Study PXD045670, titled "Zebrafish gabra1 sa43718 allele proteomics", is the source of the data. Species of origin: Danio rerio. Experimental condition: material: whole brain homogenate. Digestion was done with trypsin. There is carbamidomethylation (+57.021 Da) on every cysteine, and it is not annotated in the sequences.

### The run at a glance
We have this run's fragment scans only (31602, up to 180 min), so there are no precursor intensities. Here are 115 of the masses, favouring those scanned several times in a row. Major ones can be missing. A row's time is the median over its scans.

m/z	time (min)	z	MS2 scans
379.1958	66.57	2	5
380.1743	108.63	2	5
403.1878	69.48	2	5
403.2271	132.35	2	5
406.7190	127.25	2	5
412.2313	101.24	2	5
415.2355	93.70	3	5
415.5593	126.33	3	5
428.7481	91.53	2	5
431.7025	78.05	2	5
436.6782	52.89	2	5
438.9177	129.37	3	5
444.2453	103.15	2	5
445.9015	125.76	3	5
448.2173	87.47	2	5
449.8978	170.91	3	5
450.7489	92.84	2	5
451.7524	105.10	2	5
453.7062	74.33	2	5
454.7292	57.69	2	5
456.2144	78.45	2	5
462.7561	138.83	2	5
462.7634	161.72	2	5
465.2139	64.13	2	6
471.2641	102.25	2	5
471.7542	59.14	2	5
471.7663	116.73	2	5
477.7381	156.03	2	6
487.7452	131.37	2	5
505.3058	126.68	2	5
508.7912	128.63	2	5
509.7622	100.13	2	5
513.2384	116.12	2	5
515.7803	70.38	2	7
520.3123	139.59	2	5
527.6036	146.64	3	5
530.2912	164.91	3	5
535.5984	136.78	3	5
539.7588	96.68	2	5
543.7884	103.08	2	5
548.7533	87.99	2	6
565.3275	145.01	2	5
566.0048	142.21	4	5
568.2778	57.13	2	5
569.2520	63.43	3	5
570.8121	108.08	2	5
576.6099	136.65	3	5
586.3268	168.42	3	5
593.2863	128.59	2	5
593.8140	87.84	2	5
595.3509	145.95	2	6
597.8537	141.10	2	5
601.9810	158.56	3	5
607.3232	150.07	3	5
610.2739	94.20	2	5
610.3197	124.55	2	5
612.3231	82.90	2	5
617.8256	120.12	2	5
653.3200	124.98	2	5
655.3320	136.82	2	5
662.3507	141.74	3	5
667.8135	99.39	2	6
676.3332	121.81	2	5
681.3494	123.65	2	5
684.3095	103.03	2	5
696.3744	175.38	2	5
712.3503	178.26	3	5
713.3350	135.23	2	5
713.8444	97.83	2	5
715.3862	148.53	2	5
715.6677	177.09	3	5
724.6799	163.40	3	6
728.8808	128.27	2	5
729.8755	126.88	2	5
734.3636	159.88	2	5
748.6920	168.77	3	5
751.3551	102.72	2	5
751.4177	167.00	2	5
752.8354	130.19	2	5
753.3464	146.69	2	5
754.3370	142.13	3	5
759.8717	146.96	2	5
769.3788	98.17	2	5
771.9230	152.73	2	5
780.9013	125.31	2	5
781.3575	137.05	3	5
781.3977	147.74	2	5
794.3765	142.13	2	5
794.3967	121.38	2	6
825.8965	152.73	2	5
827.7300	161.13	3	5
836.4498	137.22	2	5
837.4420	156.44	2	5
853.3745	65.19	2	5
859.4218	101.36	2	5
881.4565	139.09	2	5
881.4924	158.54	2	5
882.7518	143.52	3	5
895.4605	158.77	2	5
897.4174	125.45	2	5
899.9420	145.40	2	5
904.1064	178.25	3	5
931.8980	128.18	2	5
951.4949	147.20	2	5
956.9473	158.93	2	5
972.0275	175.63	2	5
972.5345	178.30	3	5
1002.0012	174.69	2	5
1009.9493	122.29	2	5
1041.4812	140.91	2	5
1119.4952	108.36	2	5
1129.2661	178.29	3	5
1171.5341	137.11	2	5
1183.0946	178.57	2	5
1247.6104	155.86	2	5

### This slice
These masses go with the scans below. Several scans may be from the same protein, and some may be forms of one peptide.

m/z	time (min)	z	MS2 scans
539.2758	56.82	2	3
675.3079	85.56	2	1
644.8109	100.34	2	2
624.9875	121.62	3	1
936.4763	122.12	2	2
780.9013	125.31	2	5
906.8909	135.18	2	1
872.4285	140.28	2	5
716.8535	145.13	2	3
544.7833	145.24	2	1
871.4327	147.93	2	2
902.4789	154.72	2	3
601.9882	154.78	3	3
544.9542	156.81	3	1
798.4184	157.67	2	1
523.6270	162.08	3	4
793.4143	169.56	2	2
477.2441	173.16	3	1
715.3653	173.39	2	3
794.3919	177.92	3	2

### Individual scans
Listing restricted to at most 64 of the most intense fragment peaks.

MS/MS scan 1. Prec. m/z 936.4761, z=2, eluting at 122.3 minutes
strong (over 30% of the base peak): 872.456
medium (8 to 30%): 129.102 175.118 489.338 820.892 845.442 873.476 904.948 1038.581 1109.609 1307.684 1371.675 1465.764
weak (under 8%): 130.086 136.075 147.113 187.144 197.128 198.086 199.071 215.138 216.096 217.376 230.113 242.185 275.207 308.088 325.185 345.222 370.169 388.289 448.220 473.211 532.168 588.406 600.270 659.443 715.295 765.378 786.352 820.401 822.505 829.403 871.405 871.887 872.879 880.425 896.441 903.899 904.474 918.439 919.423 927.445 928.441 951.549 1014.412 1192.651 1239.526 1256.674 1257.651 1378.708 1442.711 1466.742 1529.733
Identified fragments:
147.113 → y1 +K
275.207 → y2 +K
388.289 → y3 +L
489.338 → y4 +T
588.406 → y5 +V
659.443 → y6 +A
822.505 → y7 +Y
951.549 → y8 +E
1038.581 → y9 +S
1109.609 → y10 +A
1371.675 → y12 +DM(ox)
1442.711 → y13 +A
1529.733 → y14 +S
765.378 → y14^2+
829.403 → y15^2+ +Q
215.138 → b2 +LT
129.102 → y1-H2O
130.086 → y1-NH3
1192.651 → y11-CH4SO
1307.684 → y12-CH4SO
1378.708 → y13-CH4SO
820.401 → y15-H2O^2+
820.892 → y15-NH3^2+
197.128 → b2-H2O
325.185 → b3-H2O
187.144 → a2
904.474 → parent-CH4SO^2+
136.075 → imm(Y)
Candidate sequences:
  LTQSADM(ox)ASEYAVTLKK (prob. 0.99)
Source protein: a variant or close relative of Apolipoprotein A-IV b, tandem duplicate 2 isoform X1 (apoa4b.2, A0AC58HH79)

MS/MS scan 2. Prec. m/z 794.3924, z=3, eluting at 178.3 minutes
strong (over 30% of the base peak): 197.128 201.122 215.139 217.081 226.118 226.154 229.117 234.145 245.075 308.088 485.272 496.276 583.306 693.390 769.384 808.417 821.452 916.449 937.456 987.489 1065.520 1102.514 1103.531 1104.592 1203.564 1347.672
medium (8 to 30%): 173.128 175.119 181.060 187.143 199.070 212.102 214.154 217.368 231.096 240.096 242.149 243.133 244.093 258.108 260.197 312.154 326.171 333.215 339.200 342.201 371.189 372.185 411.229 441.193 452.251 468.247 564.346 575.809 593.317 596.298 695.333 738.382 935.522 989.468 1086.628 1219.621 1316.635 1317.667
Identified fragments:
234.145 → y2 +SK
333.215 → y3 +V
496.276 → y4 +Y
583.306 → y5 +S
769.384 → y6 +W
916.449 → y7 +F
987.489 → y8 +A
1102.514 → y9 +D
1203.564 → y10 +T
1316.635 → y11 +L
245.075 → b2 +DE
695.333 → b6
808.417 → b7 +L
937.456 → b8 +E
1065.520 → b9 +Q
217.081 → a2
339.200 → int. PQL
371.189 → int. QLE
452.251 → int. EPKP
468.247 → int. PQLE
564.346 → int. PKPQL
596.298 → int. PQLEQ
693.390 → int. PKPQLE
Candidate sequences:
  DEPKPQLEQLTDAFWSYVSK (prob. 0.99)
Source protein: Apolipoprotein A-IV b, tandem duplicate 2 isoform X1 (apoa4b.2, A0AC58HH79)

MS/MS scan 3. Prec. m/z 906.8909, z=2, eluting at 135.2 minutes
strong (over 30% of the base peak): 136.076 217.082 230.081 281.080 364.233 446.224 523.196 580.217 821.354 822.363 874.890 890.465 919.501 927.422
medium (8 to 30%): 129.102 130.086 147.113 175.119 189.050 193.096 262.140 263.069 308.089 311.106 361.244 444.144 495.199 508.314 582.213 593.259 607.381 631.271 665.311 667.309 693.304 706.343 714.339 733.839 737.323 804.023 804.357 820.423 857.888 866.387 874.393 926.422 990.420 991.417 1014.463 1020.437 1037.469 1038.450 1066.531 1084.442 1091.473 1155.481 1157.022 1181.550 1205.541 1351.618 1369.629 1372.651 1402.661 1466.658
Identified fragments:
281.080 → y2 +M(ox)D
444.144 → y3 +Y
364.233 → b3 +LLH
820.423 → b7
1066.531 → b9 +VM(ox)
1181.550 → b10 +D
1369.629 → b12 +TS
217.082 → y2-CH4SO
263.069 → y2-H2O
1351.618 → b12-H2O
874.890 → parent-CH4SO^2+
136.076 → imm(Y)
Candidate sequences:
  LLHPETEVM(ox)DTSYM(ox)D (prob. 0.99)
Source protein: Ubiquitin-like protein 4A (ubl4a, Q7ZWB2)

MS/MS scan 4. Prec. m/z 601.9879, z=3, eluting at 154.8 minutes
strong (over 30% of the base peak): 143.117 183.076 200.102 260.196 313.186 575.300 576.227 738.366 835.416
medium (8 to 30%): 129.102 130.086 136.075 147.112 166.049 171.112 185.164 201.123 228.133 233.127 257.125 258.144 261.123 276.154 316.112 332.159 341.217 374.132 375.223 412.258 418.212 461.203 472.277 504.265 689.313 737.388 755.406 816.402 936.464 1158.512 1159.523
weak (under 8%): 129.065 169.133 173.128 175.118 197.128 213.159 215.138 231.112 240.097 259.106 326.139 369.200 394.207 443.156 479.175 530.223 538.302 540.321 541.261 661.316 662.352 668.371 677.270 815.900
Identified fragments:
147.112 → y1 +K
260.196 → y2 +L
375.223 → y3 +D
504.265 → y4 +E
575.300 → y5 +A
738.366 → y6 +Y
835.416 → y7 +P
418.212 → y7^2+
936.464 → y8 +T
200.102 → b2 +AQ
313.186 → b3 +I
412.258 → b4 +V
668.371 → b6 +QQ
755.406 → b7 +S
129.102 → y1-H2O
130.086 → y1-NH3
183.076 → b2-NH3
737.388 → b7-H2O
173.128 → int. SL-CO
185.164 → int. IV-CO
197.128 → int. LT-H2O
201.123 → int. SL
213.159 → int. IV
215.138 → int. LT
228.133 → int. VQ
233.127 → int. PY-CO
257.125 → int. QQ
261.123 → int. PY
316.112 → int. AED
332.159 → int. PYA
341.217 → int. QIV
461.203 → int. PYAE
479.175 → int. YAED
576.227 → int. PYAED
689.313 → int. PYAEDL
136.075 → imm(Y)
Candidate sequences:
  AQIVQQSLTPYAEDLK (prob. 0.99)
Source protein: a variant or close relative of Apolipoprotein A-IV b, tandem duplicate 2 isoform X1 (apoa4b.2, A0AC58HH79)

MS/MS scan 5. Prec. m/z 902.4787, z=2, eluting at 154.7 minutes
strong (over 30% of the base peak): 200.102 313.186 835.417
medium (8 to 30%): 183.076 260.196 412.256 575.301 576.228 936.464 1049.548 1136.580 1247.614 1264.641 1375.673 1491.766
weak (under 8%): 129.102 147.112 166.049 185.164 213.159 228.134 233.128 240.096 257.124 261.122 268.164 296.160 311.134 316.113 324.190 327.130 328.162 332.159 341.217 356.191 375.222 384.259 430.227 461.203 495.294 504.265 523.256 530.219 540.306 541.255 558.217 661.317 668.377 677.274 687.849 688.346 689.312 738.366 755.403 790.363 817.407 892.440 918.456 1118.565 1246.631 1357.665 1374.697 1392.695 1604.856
Same neutral mass as scan 4, in a different charge state and at about the same time. Recurring here: that scan's y1, y2, y3, y4, y5, y6, y7 and y8.
Identified fragments:
147.112 → y1 +K
260.196 → y2 +L
375.222 → y3 +D
504.265 → y4 +E
575.301 → y5 +A
738.366 → y6 +Y
835.417 → y7 +P
936.464 → y8 +T
1049.548 → y9 +L
1136.580 → y10 +S
1264.641 → y11 +Q
1392.695 → y12 +Q
1491.766 → y13 +V
1604.856 → y14 +I
200.102 → b2 +AQ
313.186 → b3 +I
412.256 → b4 +V
668.377 → b6 +QQ
755.403 → b7 +S
129.102 → y1-H2O
817.407 → y7-H2O
918.456 → y8-H2O
1118.565 → y10-H2O
1246.631 → y11-H2O
1247.614 → y11-NH3
1374.697 → y12-H2O
1375.673 → y12-NH3
687.849 → y12-H2O^2+
183.076 → b2-NH3
296.160 → b3-NH3
384.259 → a4
185.164 → int. IV-CO
213.159 → int. IV
228.134 → int. VQ
233.128 → int. PY-CO
257.124 → int. QQ
261.122 → int. PY
316.113 → int. AED
332.159 → int. PYA
341.217 → int. QIV
356.191 → int. VQQ
430.227 → int. QSLT
461.203 → int. PYAE
576.228 → int. PYAED
689.312 → int. PYAEDL
688.346 → y12-H2O^2+ isotope
Candidate sequences:
  AQIVQQSLTPYAEDLK (prob. 0.99)
Source protein: a variant or close relative of Apolipoprotein A-IV b, tandem duplicate 2 isoform X1 (apoa4b.2, A0AC58HH79)

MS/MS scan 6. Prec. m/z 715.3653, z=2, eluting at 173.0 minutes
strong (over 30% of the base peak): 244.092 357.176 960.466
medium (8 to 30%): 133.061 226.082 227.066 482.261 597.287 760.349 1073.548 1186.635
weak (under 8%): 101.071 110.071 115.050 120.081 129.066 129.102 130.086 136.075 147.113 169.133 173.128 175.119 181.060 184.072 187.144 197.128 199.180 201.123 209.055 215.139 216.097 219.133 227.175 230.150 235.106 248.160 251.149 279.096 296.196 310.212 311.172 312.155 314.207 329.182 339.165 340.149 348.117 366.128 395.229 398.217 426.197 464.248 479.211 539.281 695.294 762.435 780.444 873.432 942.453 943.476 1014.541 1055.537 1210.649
Identified fragments:
147.113 → y1 +K
248.160 → y2 +T
395.229 → y3 +F
482.261 → y4 +S
597.287 → y5 +D
760.349 → y6 +Y
873.432 → y7 +L
960.466 → y8 +S
1073.548 → y9 +I
1186.635 → y10 +L
244.092 → b2 +DQ
357.176 → b3 +L
129.102 → y1-H2O
130.086 → y1-NH3
230.150 → y2-H2O
464.248 → y4-H2O
942.453 → y8-H2O
1055.537 → y9-H2O
226.082 → b2-H2O
227.066 → b2-NH3
339.165 → b3-H2O
340.149 → b3-NH3
539.281 → b5-H2O
216.097 → a2
329.182 → a3
173.128 → int. IS-CO
199.180 → int. LI-CO
201.123 → int. IS
227.175 → int. LI
235.106 → int. SF
279.096 → int. YD
296.196 → int. LIS-H2O
314.207 → int. LIS
348.117 → int. YDS-H2O
366.128 → int. YDS
479.211 → int. SLYD
101.071 → imm(Q)
120.081 → imm(F)
136.075 → imm(Y)
Candidate sequences:
  DQLISLYDSFTK (prob. 0.99)
Source protein: a variant or close relative of Apolipoprotein A-IV b, tandem duplicate 2 isoform X1 (apoa4b.2, A0AC58HH79)

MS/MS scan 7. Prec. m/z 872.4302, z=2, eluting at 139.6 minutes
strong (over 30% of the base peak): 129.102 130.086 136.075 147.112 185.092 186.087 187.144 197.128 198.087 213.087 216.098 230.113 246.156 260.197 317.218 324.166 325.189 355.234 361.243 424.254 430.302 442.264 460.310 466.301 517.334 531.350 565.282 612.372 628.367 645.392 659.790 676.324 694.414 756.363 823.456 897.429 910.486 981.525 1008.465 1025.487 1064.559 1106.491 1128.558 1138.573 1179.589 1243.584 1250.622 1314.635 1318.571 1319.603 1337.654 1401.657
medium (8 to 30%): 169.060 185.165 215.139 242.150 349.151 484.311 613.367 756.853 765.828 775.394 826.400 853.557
Against scan 1, this peptide measures about 128.09 Da lighter. Recurring here: that scan's b2 and y1. Shifted by that mass: that scan's y3 to 260.197 (y2 here), y4 to 361.243 (y3 here), y5 to 460.310 (y4 here), y6 to 531.350 (y5 here), y7 to 694.414 (y6 here).
Identified fragments:
147.112 → y1 +K
260.197 → y2 +L
361.243 → y3 +T
460.310 → y4 +V
531.350 → y5 +A
694.414 → y6 +Y
823.456 → y7 +E
910.486 → y8 +S
981.525 → y9 +A
1128.558 → y10 +M(ox)
1243.584 → y11 +D
1314.635 → y12 +A
1401.657 → y13 +S
215.139 → b2 +LT
129.102 → y1-H2O
130.086 → y1-NH3
1064.559 → y10-CH4SO
1179.589 → y11-CH4SO
1250.622 → y12-CH4SO
1337.654 → y13-CH4SO
756.853 → y14-NH3^2+
197.128 → b2-H2O
325.189 → b3-H2O
1319.603 → b13-CH4SO
187.144 → a2
136.075 → imm(Y)
Candidate sequences:
  LTQSADM(ox)ASEYAVTLK (prob. 0.99)
Source protein: a variant or close relative of Apolipoprotein A-IV b, tandem duplicate 2 isoform X1 (apoa4b.2, A0AC58HH79)

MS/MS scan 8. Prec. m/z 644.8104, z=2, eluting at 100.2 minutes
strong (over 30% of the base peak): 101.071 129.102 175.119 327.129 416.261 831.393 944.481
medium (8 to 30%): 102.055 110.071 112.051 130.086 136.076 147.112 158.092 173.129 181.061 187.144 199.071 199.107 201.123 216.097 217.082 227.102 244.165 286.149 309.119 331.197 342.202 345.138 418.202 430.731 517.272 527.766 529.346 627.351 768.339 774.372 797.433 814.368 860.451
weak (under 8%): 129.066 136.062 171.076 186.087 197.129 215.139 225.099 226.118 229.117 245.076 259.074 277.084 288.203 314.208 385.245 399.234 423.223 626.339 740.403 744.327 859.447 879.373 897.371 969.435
Identified fragments:
175.119 → y1 +R
418.202 → y3 +NE
517.272 → y4 +V
774.372 → y6 +QE
831.393 → y7 +G
944.481 → y8 +L
217.082 → b2 +ES
345.138 → b3 +Q
158.092 → y1-NH3
286.149 → y2-H2O
814.368 → y7-NH3
527.766 → y9-H2O^2+
199.071 → b2-H2O
327.129 → b3-H2O
102.055 → a1
101.071 → imm(Q)
Candidate sequences:
  ESQLGQEVNER (prob. 0.99)
Source protein: Apolipoprotein A-IV b, tandem duplicate 2 isoform X1 (apoa4b.2, A0AC58HH79)

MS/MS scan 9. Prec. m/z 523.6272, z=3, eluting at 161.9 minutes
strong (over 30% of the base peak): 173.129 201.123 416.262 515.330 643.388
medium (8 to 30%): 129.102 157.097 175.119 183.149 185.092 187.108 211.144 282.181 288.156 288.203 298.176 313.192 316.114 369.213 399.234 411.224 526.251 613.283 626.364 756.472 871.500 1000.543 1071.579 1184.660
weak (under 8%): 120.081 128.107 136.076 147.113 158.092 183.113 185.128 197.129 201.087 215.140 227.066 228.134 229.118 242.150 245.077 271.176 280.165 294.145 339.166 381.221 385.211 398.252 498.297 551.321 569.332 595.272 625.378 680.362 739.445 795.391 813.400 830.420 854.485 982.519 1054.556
Identified fragments:
175.119 → y1 +R
288.203 → y2 +I
416.262 → y3 +Q
515.330 → y4 +V
643.388 → y5 +Q
756.472 → y6 +L
871.500 → y7 +D
1000.543 → y8 +E
1071.579 → y9 +A
1184.660 → y10 +L
201.123 → b2 +TV
288.156 → b3 +S
385.211 → b4 +P
498.297 → b5 +L
569.332 → b6 +A
813.400 → b8 +ED
158.092 → y1-NH3
271.176 → y2-NH3
398.252 → y3-H2O
399.234 → y3-NH3
626.364 → y5-NH3
739.445 → y6-NH3
183.113 → b2-H2O
551.321 → b6-H2O
680.362 → b7-H2O
795.391 → b8-H2O
173.129 → a2
157.097 → int. SP-CO
183.149 → int. PL-CO
185.092 → int. SP
185.128 → int. LA
187.108 → int. VS
201.087 → int. AE
211.144 → int. PL
227.066 → int. ED-H2O
228.134 → int. QV
229.118 → int. DL
242.150 → int. LQ
245.077 → int. ED
280.165 → int. SPL-H2O
282.181 → int. PLA
298.176 → int. SPL
316.114 → int. AED
369.213 → int. SPLA
411.224 → int. PLAE
526.251 → int. PLAED
Candidate sequences:
  TVSPLAEDLQVQIR (prob. 0.99)
Source protein: a variant or close relative of Apolipoprotein A-IV b, tandem duplicate 2 isoform X1 (apoa4b.2, A0AC58HH79)

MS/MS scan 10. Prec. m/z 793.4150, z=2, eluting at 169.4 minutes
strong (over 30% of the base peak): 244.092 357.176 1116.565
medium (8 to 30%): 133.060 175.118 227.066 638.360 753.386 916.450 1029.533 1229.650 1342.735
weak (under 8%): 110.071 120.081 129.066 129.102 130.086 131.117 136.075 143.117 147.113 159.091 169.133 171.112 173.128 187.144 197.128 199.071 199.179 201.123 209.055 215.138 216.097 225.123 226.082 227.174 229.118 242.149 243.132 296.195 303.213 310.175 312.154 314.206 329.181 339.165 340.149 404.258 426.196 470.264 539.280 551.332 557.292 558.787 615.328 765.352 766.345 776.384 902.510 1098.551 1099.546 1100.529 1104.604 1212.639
Against scan 6, this peptide measures about 156.10 Da heavier. Shared peaks include scan 6's b2 and b3. Shifted by that mass: that scan's y1 to 303.213 (y2 here), y2 to 404.258 (y3 here), y3 to 551.332 (y4 here), y4 to 638.360 (y5 here), y5 to 753.386 (y6 here).
Identified fragments:
175.118 → y1 +R
303.213 → y2 +K
404.258 → y3 +T
551.332 → y4 +F
638.360 → y5 +S
753.386 → y6 +D
916.450 → y7 +Y
1029.533 → y8 +L
1116.565 → y9 +S
558.787 → y9^2+
1229.650 → y10 +I
615.328 → y10^2+
1342.735 → y11 +L
244.092 → b2 +DQ
357.176 → b3 +L
470.264 → b4 +I
557.292 → b5 +S
1098.551 → y9-H2O
1099.546 → y9-NH3
226.082 → b2-H2O
227.066 → b2-NH3
339.165 → b3-H2O
340.149 → b3-NH3
539.280 → b5-H2O
216.097 → a2
329.181 → a3
173.128 → int. IS-CO
199.179 → int. LI-CO
201.123 → int. IS
227.174 → int. LI
242.149 → int. QL
296.195 → int. LIS-H2O
314.206 → int. LIS
120.081 → imm(F)
136.075 → imm(Y)
Candidate sequences:
  DQLISLYDSFTKR (prob. 0.99)
Source protein: a variant or close relative of Apolipoprotein A-IV b, tandem duplicate 2 isoform X1 (apoa4b.2, A0AC58HH79)

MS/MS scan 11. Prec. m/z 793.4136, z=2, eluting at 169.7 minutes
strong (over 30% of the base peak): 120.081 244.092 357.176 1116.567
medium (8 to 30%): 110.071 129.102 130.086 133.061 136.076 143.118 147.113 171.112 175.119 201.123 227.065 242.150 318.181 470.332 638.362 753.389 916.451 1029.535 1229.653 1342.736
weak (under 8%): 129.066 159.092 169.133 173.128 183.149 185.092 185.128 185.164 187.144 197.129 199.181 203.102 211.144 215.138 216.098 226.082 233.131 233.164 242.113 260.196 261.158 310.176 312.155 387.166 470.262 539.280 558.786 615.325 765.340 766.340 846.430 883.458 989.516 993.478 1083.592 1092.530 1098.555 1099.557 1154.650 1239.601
The same precursor as scan 10 and at about the same time. Shared peaks include scan 10's y6, y7, y8, y9, y9^2+, y10, y10^2+ and y11.
Identified fragments:
175.119 → y1 +R
638.362 → y5
753.389 → y6 +D
916.451 → y7 +Y
1029.535 → y8 +L
1116.567 → y9 +S
558.786 → y9^2+
1229.653 → y10 +I
615.325 → y10^2+
1342.736 → y11 +L
244.092 → b2 +DQ
357.176 → b3 +L
470.262 → b4 +I
1098.555 → y9-H2O
226.082 → b2-H2O
227.065 → b2-NH3
539.280 → b5-H2O
216.098 → a2
173.128 → int. IS-CO
201.123 → int. IS
242.150 → int. QL
120.081 → imm(F)
136.076 → imm(Y)
1099.557 → y9-H2O isotope
Candidate sequences:
  DQLISLYDSFTKR (prob. 0.99)
Source protein: a variant or close relative of Apolipoprotein A-IV b, tandem duplicate 2 isoform X1 (apoa4b.2, A0AC58HH79)

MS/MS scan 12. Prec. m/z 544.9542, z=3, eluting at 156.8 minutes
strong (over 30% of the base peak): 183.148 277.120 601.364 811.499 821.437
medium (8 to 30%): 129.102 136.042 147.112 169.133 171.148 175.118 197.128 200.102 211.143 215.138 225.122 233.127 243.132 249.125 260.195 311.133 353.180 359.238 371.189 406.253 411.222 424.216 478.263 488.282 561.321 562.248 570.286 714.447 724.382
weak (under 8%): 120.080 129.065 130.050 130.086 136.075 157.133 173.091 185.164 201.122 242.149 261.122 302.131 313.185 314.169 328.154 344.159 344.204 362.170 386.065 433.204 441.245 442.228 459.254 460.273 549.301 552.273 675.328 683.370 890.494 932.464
Identified fragments:
147.112 → y1 +K
260.195 → y2 +L
460.273 → y4 +AE
561.321 → y5 +T
724.382 → y6 +Y
821.437 → y7 +P
411.222 → y7^2+
243.132 → b2 +EL
371.189 → b3 +Q
442.228 → b4 +A
570.286 → b5 +Q
683.370 → b6 +L
129.102 → y1-H2O
130.086 → y1-NH3
932.464 → y8-H2O
225.122 → b2-H2O
353.180 → b3-H2O
424.216 → b4-H2O
552.273 → b5-H2O
215.138 → a2
302.131 → int. TAE
313.185 → int. LQA
314.169 → int. AEL
344.159 → int. PYT-H2O
362.170 → int. PYT
433.204 → int. PYTA
441.245 → int. LQAQ
562.248 → int. PYTAE
675.328 → int. PYTAEL
136.075 → imm(Y)
Candidate sequences:
  ELQAQLEPYTAELK (prob. 0.99)
Source protein: a variant or close relative of Apolipoprotein A-IV b, tandem duplicate 2 isoform X1 (apoa4b.2, A0AC58HH79)

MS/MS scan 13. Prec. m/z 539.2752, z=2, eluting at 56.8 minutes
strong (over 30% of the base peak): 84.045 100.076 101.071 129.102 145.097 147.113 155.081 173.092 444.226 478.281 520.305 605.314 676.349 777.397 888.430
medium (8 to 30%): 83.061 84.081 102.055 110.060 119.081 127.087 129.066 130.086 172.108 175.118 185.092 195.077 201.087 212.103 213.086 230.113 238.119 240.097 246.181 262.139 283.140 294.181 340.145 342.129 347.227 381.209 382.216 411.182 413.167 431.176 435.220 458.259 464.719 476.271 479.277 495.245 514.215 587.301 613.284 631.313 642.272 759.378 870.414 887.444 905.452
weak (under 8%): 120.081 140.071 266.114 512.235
Identified fragments:
147.113 → y1 +K
246.181 → y2 +V
347.227 → y3 +T
476.271 → y4 +E
605.314 → y5 +E
676.349 → y6 +A
777.397 → y7 +T
905.452 → y8 +Q
173.092 → b2 +AT
129.102 → y1-H2O
130.086 → y1-NH3
458.259 → y4-H2O
587.301 → y5-H2O
887.444 → y8-H2O
888.430 → y8-NH3
444.226 → y8-H2O^2+
495.245 → y9-NH3^2+
155.081 → b2-H2O
283.140 → b3-H2O
145.097 → a2
201.087 → int. AE
212.103 → int. TQ-H2O
230.113 → int. TQ
431.176 → int. TAEE
84.045 → imm(E-H2O)
84.081 → imm(K-NH3)
101.071 → imm(Q)
102.055 → imm(E)
Candidate sequences:
  ATQTAEETVK (prob. 0.90)
  ATQTAEESIK (prob. 0.05)
Source protein: Apolipoprotein A-IV b, tandem duplicate 2 isoform X1 (apoa4b.2, A0AC58HH79)

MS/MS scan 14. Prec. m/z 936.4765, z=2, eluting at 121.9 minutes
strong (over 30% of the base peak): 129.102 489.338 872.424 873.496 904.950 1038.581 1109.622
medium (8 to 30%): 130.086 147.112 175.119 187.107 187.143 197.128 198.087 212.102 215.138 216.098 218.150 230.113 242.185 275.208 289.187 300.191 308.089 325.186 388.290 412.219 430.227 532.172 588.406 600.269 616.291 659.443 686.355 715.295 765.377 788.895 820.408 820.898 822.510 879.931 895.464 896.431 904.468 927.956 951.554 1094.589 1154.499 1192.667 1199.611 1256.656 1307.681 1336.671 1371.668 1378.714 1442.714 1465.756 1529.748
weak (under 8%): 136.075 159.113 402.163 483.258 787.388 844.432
Same precursor as scan 1 and at about the same time. Recurring here: scan 1's y7, y8, y9, y10, y12, y13, y14 and y14^2+.
Identified fragments:
147.112 → y1 +K
275.208 → y2 +K
388.290 → y3 +L
489.338 → y4 +T
588.406 → y5 +V
659.443 → y6 +A
822.510 → y7 +Y
951.554 → y8 +E
1038.581 → y9 +S
1109.622 → y10 +A
1256.656 → y11 +M(ox)
1371.668 → y12 +D
1442.714 → y13 +A
1529.748 → y14 +S
765.377 → y14^2+
879.931 → y16^2+ +TQ
215.138 → b2 +LT
430.227 → b4 +QS
616.291 → b6 +AD
129.102 → y1-H2O
130.086 → y1-NH3
1307.681 → y12-CH4SO
1378.714 → y13-CH4SO
1465.756 → y14-CH4SO
820.408 → y15-H2O^2+
820.898 → y15-NH3^2+
197.128 → b2-H2O
325.186 → b3-H2O
412.219 → b4-H2O
483.258 → b5-H2O
187.143 → a2
904.468 → parent-CH4SO^2+
927.956 → parent-NH3^2+
198.087 → int. QS-H2O
212.102 → int. TQ-H2O
216.098 → int. QS
230.113 → int. TQ
242.185 → int. LK
402.163 → int. QSAD
136.075 → imm(Y)
Candidate sequences:
  LTQSADM(ox)ASEYAVTLKK (prob. 0.99)
Source protein: a variant or close relative of Apolipoprotein A-IV b, tandem duplicate 2 isoform X1 (apoa4b.2, A0AC58HH79)

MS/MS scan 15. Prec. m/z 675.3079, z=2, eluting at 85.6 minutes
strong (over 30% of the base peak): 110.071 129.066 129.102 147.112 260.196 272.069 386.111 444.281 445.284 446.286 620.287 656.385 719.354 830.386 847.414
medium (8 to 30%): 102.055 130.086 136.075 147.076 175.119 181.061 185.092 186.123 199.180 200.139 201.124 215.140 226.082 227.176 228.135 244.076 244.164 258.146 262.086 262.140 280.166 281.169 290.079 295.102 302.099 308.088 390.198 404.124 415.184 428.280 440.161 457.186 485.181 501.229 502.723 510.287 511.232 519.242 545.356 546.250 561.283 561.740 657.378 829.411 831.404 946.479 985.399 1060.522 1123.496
Identified fragments:
147.112 → y1 +K
390.198 → y3 +NE
519.242 → y4 +E
620.287 → y5 +T
719.354 → y6 +V
847.414 → y7 +Q
946.479 → y8 +V
1060.522 → y9 +N
290.079 → b2 +EC
404.124 → b3 +N
129.102 → y1-H2O
130.086 → y1-NH3
258.146 → y2-H2O
501.229 → y4-H2O
830.386 → y7-NH3
272.069 → b2-H2O
386.111 → b3-H2O
485.181 → b4-H2O
102.055 → a1
262.086 → a2
Candidate sequences:
  ECNVQVTENEK (prob. 0.90)
Source protein: Ubiquitin-like protein 4A (ubl4a, Q7ZWB2)

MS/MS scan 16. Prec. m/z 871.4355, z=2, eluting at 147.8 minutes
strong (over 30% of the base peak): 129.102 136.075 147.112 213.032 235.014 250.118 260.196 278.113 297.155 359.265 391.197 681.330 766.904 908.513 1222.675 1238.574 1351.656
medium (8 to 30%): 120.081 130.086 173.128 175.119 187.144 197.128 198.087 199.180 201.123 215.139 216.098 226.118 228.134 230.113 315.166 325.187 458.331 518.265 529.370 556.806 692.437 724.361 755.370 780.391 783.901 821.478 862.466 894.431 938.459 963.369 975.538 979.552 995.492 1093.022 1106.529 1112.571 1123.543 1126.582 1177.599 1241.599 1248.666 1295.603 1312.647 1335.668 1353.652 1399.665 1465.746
Identified fragments:
147.112 → y1 +K
260.196 → y2 +L
359.265 → y3 +V
458.331 → y4 +V
529.370 → y5 +A
692.437 → y6 +Y
821.478 → y7 +E
908.513 → y8 +S
979.552 → y9 +A
1126.582 → y10 +M(ox)
1241.599 → y11 +D
1312.647 → y12 +A
1399.665 → y13 +S
215.139 → b2 +LT
129.102 → y1-H2O
130.086 → y1-NH3
1295.603 → y12-NH3
755.370 → y14-H2O^2+
197.128 → b2-H2O
325.187 → b3-H2O
187.144 → a2
136.075 → imm(Y)
Candidate sequences:
  LTQSADM(ox)ASEYAVVLK (prob. 0.99)
Source protein: Apolipoprotein A-IV b, tandem duplicate 2 isoform X1 (apoa4b.2, A0AC58HH79)
Likely co-fragmented peptide: NYILDQTNVYGSAQR/2 at m/z 871.43, with y1 175.119, b2 278.113, b3 391.197, y5 518.265, y6 681.330, y9 995.492, y10 1123.543, y11 1238.574, y12 1351.656

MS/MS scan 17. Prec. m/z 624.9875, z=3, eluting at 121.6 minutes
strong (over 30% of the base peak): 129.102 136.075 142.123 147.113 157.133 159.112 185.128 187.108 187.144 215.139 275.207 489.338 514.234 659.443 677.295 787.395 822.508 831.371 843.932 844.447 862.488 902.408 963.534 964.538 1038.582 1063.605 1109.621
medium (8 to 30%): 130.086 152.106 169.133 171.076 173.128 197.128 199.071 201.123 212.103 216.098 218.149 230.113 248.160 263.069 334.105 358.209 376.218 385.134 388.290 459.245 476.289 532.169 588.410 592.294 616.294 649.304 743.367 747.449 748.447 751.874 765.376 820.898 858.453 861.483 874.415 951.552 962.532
Identified fragments:
147.113 → y1 +K
275.207 → y2 +K
388.290 → y3 +L
489.338 → y4 +T
588.410 → y5 +V
659.443 → y6 +A
822.508 → y7 +Y
951.552 → y8 +E
1038.582 → y9 +S
1109.621 → y10 +A
765.376 → y14^2+
215.139 → b2 +LT
616.294 → b6
129.102 → y1-H2O
130.086 → y1-NH3
820.898 → y15-NH3^2+
197.128 → b2-H2O
187.144 → a2
334.105 → int. ADM(ox)
136.075 → imm(Y)
Candidate sequences:
  LTQSADM(ox)ASEYAVTLKK with an M+1 precursor (prob. 0.99)
Source protein: a variant or close relative of Apolipoprotein A-IV b, tandem duplicate 2 isoform X1 (apoa4b.2, A0AC58HH79)

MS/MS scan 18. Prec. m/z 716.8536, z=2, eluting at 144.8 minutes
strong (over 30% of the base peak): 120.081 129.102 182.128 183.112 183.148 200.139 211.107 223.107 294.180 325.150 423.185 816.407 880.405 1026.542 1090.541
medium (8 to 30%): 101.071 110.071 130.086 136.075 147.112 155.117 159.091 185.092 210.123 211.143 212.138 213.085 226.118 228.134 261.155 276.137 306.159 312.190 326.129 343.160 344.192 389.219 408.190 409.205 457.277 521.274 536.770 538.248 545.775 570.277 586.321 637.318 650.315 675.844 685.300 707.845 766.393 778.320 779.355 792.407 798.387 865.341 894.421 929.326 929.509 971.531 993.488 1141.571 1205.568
Identified fragments:
147.112 → y1 +K
261.155 → y2 +N
408.190 → y3 +M(ox)
521.274 → y4 +L
650.315 → y5 +E
779.355 → y6 +E
880.405 → y7 +T
993.488 → y8 +L
1090.541 → y9 +P
545.775 → y9^2+
1205.568 → y10 +D
228.134 → b2 +QV
343.160 → b3 +D
129.102 → y1-H2O
130.086 → y1-NH3
344.192 → y3-CH4SO
457.277 → y4-CH4SO
586.321 → y5-CH4SO
816.407 → y7-CH4SO
1026.542 → y9-CH4SO
536.770 → y9-H2O^2+
1141.571 → y10-CH4SO
210.123 → b2-H2O
211.107 → b2-NH3
325.150 → b3-H2O
423.185 → b4-NH3
637.318 → b6-NH3
894.421 → b8-H2O
101.071 → a1
200.139 → a2
707.845 → parent-H2O^2+
183.148 → int. PL-CO
185.092 → int. DP-CO
211.143 → int. PL
213.085 → int. DP
294.180 → int. PLT-H2O
312.190 → int. PLT
570.277 → int. PLTEE
Candidate sequences:
  QVDPLTEELM(ox)NK (prob. 0.99)
Source protein: Apolipoprotein A-IV b, tandem duplicate 2 isoform X1 (apoa4b.2, A0AC58HH79)

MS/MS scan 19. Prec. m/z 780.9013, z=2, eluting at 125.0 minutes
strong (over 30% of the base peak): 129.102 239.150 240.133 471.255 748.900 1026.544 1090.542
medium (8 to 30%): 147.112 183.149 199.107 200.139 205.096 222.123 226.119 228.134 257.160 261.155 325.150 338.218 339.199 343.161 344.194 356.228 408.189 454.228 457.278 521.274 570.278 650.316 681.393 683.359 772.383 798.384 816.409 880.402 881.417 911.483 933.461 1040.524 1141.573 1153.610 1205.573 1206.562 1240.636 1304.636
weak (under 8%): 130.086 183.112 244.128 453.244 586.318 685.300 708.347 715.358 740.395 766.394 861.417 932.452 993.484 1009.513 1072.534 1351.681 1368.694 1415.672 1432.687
Relative to scan 18, this peptide measures about 128.10 Da heavier. Recurring here: scan 18's y2, y3, y4, y5, y7, y8, y9 and y10. Moved by the same mass: that scan's b2 to 356.228 (b3 here), b3 to 471.255 (b4 here).
Identified fragments:
147.112 → y1 +K
261.155 → y2 +N
408.189 → y3 +M(ox)
521.274 → y4 +L
650.316 → y5 +E
880.402 → y7 +TE
993.484 → y8 +L
1090.542 → y9 +P
1205.573 → y10 +D
1304.636 → y11 +V
1432.687 → y12 +Q
257.160 → b2 +KQ
356.228 → b3 +V
471.255 → b4 +D
681.393 → b6 +PL
911.483 → b8 +TE
1040.524 → b9 +E
1153.610 → b10 +L
129.102 → y1-H2O
130.086 → y1-NH3
244.128 → y2-NH3
344.194 → y3-CH4SO
457.278 → y4-CH4SO
586.318 → y5-CH4SO
715.358 → y6-CH4SO
816.409 → y7-CH4SO
1026.544 → y9-CH4SO
1072.534 → y9-H2O
1141.573 → y10-CH4SO
1240.636 → y11-CH4SO
1368.694 → y12-CH4SO
1415.672 → y12-NH3
239.150 → b2-H2O
240.133 → b2-NH3
338.218 → b3-H2O
339.199 → b3-NH3
453.244 → b4-H2O
454.228 → b4-NH3
748.900 → parent-CH4SO^2+
772.383 → parent-NH3^2+
200.139 → int. QV-CO
228.134 → int. QV
343.161 → int. QVD
570.278 → int. PLTEE
683.359 → int. PLTEEL
Candidate sequences:
  KQVDPLTEELM(ox)NK (prob. 0.99)
Source protein: Apolipoprotein A-IV b, tandem duplicate 2 isoform X1 (apoa4b.2, A0AC58HH79)

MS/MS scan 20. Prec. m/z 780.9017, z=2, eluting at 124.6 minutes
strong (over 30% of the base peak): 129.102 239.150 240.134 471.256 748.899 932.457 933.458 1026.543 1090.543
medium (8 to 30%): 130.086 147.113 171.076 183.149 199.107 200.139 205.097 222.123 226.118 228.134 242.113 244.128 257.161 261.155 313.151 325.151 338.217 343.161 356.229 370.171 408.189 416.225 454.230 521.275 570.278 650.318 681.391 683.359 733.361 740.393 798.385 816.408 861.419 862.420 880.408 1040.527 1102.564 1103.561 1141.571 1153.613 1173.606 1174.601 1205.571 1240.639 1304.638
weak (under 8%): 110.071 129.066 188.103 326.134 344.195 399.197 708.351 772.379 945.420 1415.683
The same precursor as scan 19 and at about the same time. Recurring here: that scan's y2, y3, y4, y5, y7, y9, y10 and y11.
Identified fragments:
147.113 → y1 +K
261.155 → y2 +N
408.189 → y3 +M(ox)
521.275 → y4 +L
650.318 → y5 +E
880.408 → y7 +TE
1090.543 → y9 +PL
1205.571 → y10 +D
1304.638 → y11 +V
257.161 → b2 +KQ
356.229 → b3 +V
471.256 → b4 +D
681.391 → b6 +PL
1040.527 → b9 +TEE
1153.613 → b10 +L
129.102 → y1-H2O
130.086 → y1-NH3
244.128 → y2-NH3
344.195 → y3-CH4SO
816.408 → y7-CH4SO
1026.543 → y9-CH4SO
1141.571 → y10-CH4SO
1240.639 → y11-CH4SO
239.150 → b2-H2O
240.134 → b2-NH3
338.217 → b3-H2O
454.230 → b4-NH3
748.899 → parent-CH4SO^2+
772.379 → parent-NH3^2+
200.139 → int. QV-CO
228.134 → int. QV
343.161 → int. QVD
570.278 → int. PLTEE
683.359 → int. PLTEEL
Candidate sequences:
  KQVDPLTEELM(ox)NK (prob. 0.99)
Source protein: Apolipoprotein A-IV b, tandem duplicate 2 isoform X1 (apoa4b.2, A0AC58HH79)

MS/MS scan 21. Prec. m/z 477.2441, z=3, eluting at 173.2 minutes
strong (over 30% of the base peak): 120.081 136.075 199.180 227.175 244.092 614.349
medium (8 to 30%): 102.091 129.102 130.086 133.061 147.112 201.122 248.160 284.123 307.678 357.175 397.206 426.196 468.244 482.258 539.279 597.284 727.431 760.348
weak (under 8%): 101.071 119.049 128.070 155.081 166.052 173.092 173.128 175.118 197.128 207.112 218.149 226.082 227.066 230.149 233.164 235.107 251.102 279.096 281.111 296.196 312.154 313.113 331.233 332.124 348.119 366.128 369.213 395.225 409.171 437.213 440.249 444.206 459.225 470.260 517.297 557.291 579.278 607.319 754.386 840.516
Same neutral mass as scan 6, at another charge and at about the same time. The peaks in common include scan 6's b2, b3, y1, y2, y3, y4, y5 and y6.
Identified fragments:
147.112 → y1 +K
248.160 → y2 +T
395.225 → y3 +F
482.258 → y4 +S
597.284 → y5 +D
760.348 → y6 +Y
244.092 → b2 +DQ
357.175 → b3 +L
470.260 → b4 +I
557.291 → b5 +S
129.102 → y1-H2O
130.086 → y1-NH3
230.149 → y2-H2O
579.278 → y5-H2O
226.082 → b2-H2O
227.066 → b2-NH3
539.279 → b5-H2O
173.128 → int. IS-CO
199.180 → int. LI-CO
201.122 → int. IS
207.112 → int. SF-CO
227.175 → int. LI
235.107 → int. SF
251.102 → int. YD-CO
279.096 → int. YD
348.119 → int. YDS-H2O
366.128 → int. YDS
101.071 → imm(Q)
120.081 → imm(F)
136.075 → imm(Y)
Candidate sequences:
  DQLISLYDSFTK (prob. 0.99)
Source protein: a variant or close relative of Apolipoprotein A-IV b, tandem duplicate 2 isoform X1 (apoa4b.2, A0AC58HH79)

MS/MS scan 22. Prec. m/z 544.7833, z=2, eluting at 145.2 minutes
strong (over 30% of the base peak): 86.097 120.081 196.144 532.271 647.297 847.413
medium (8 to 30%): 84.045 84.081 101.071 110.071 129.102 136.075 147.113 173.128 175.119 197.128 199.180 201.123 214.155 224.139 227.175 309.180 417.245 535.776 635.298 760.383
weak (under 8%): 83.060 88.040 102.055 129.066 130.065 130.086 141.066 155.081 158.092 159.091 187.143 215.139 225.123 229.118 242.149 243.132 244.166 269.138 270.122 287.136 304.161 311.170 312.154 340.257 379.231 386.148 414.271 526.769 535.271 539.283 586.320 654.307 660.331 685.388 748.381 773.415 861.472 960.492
Identified fragments:
175.119 → y1 +R
304.161 → y2 +E
417.245 → y3 +I
532.271 → y4 +D
647.297 → y5 +D
760.383 → y6 +L
847.413 → y7 +S
960.492 → y8 +L
242.149 → b2 +QL
158.092 → y1-NH3
287.136 → y2-NH3
224.139 → b2-H2O
225.123 → b2-NH3
311.170 → b3-H2O
312.154 → b3-NH3
539.283 → b5-H2O
654.307 → b6-H2O
101.071 → a1
214.155 → a2
535.776 → parent-H2O^2+
173.128 → int. LS-CO
201.123 → int. LS
215.139 → int. IE-CO
229.118 → int. LD
243.132 → int. IE
84.045 → imm(E-H2O)
86.097 → imm(L/I)
88.040 → imm(D)
102.055 → imm(E)
Candidate sequences:
  QLSLDDIER (prob. 0.99)
Source protein: Ubiquitin-like protein 4A (ubl4a, Q7ZWB2)

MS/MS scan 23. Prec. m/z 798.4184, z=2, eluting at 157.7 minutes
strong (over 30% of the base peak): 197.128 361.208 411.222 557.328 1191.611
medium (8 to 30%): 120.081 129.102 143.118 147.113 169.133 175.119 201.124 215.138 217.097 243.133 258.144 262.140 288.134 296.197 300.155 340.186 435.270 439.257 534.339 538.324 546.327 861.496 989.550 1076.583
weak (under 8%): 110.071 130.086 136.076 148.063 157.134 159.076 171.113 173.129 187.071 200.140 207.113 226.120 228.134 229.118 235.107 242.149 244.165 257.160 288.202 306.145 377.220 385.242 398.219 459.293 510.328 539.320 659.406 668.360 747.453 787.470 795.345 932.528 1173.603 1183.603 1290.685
Identified fragments:
175.119 → y1 +R
288.202 → y2 +I
435.270 → y3 +F
534.339 → y4 +V
747.453 → y6 +NV
861.496 → y7 +N
932.528 → y8 +A
989.550 → y9 +G
1076.583 → y10 +S
1191.611 → y11 +D
1290.685 → y12 +V
235.107 → b2 +FS
306.145 → b3 +A
1173.603 → y11-H2O
217.097 → b2-H2O
288.134 → b3-H2O
207.113 → a2
258.144 → int. SAV
459.293 → int. VVFI
120.081 → imm(F)
Candidate sequences:
  FSAVDSGANNVVFIR (prob. 0.90)
Source protein: THUMP domain-containing protein 1 (thumpd1, A0A0R4IIV9)

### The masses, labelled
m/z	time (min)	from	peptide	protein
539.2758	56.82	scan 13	ATQTAEETVK	apoa4b.2
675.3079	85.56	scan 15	ECNVQVTENEK	ubl4a
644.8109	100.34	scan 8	ESQLGQEVNER	apoa4b.2
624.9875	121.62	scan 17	LTQSADM(ox)ASEYAVTLKK with an M+1 precursor	a variant or close relative of apoa4b.2
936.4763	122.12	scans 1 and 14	LTQSADM(ox)ASEYAVTLKK	a variant or close relative of apoa4b.2
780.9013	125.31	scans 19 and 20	KQVDPLTEELM(ox)NK	apoa4b.2
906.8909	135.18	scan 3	LLHPETEVM(ox)DTSYM(ox)D	ubl4a
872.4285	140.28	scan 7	LTQSADM(ox)ASEYAVTLK	a variant or close relative of apoa4b.2
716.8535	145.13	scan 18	QVDPLTEELM(ox)NK	apoa4b.2
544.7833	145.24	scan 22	QLSLDDIER	ubl4a
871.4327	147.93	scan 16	LTQSADM(ox)ASEYAVVLK	apoa4b.2
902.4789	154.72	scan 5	AQIVQQSLTPYAEDLK	a variant or close relative of apoa4b.2
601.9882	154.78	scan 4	AQIVQQSLTPYAEDLK	a variant or close relative of apoa4b.2
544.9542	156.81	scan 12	ELQAQLEPYTAELK	a variant or close relative of apoa4b.2
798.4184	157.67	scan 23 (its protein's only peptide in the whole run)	FSAVDSGANNVVFIR	thumpd1 (rests on one peptide)
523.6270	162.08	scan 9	TVSPLAEDLQVQIR	a variant or close relative of apoa4b.2
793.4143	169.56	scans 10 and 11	DQLISLYDSFTKR	a variant or close relative of apoa4b.2
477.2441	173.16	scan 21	DQLISLYDSFTK	a variant or close relative of apoa4b.2
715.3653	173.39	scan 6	DQLISLYDSFTK	a variant or close relative of apoa4b.2
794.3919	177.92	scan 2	DEPKPQLEQLTDAFWSYVSK	apoa4b.2

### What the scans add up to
- Scans 1, 2, 4, 5, 6, 7, 8, 9, 10, 11, 12, 13, 14, 16, 17, 18, 19, 20 and 21: 13 peptides of Apolipoprotein A-IV b, tandem duplicate 2 isoform X1 (apoa4b.2, A0AC58HH79) or of its close relatives.
- Scans 3, 15 and 22: 3 peptides of Ubiquitin-like protein 4A (ubl4a, Q7ZWB2). These scans cover residues 12-22, 130-138 and 143-157 of its 157 residues.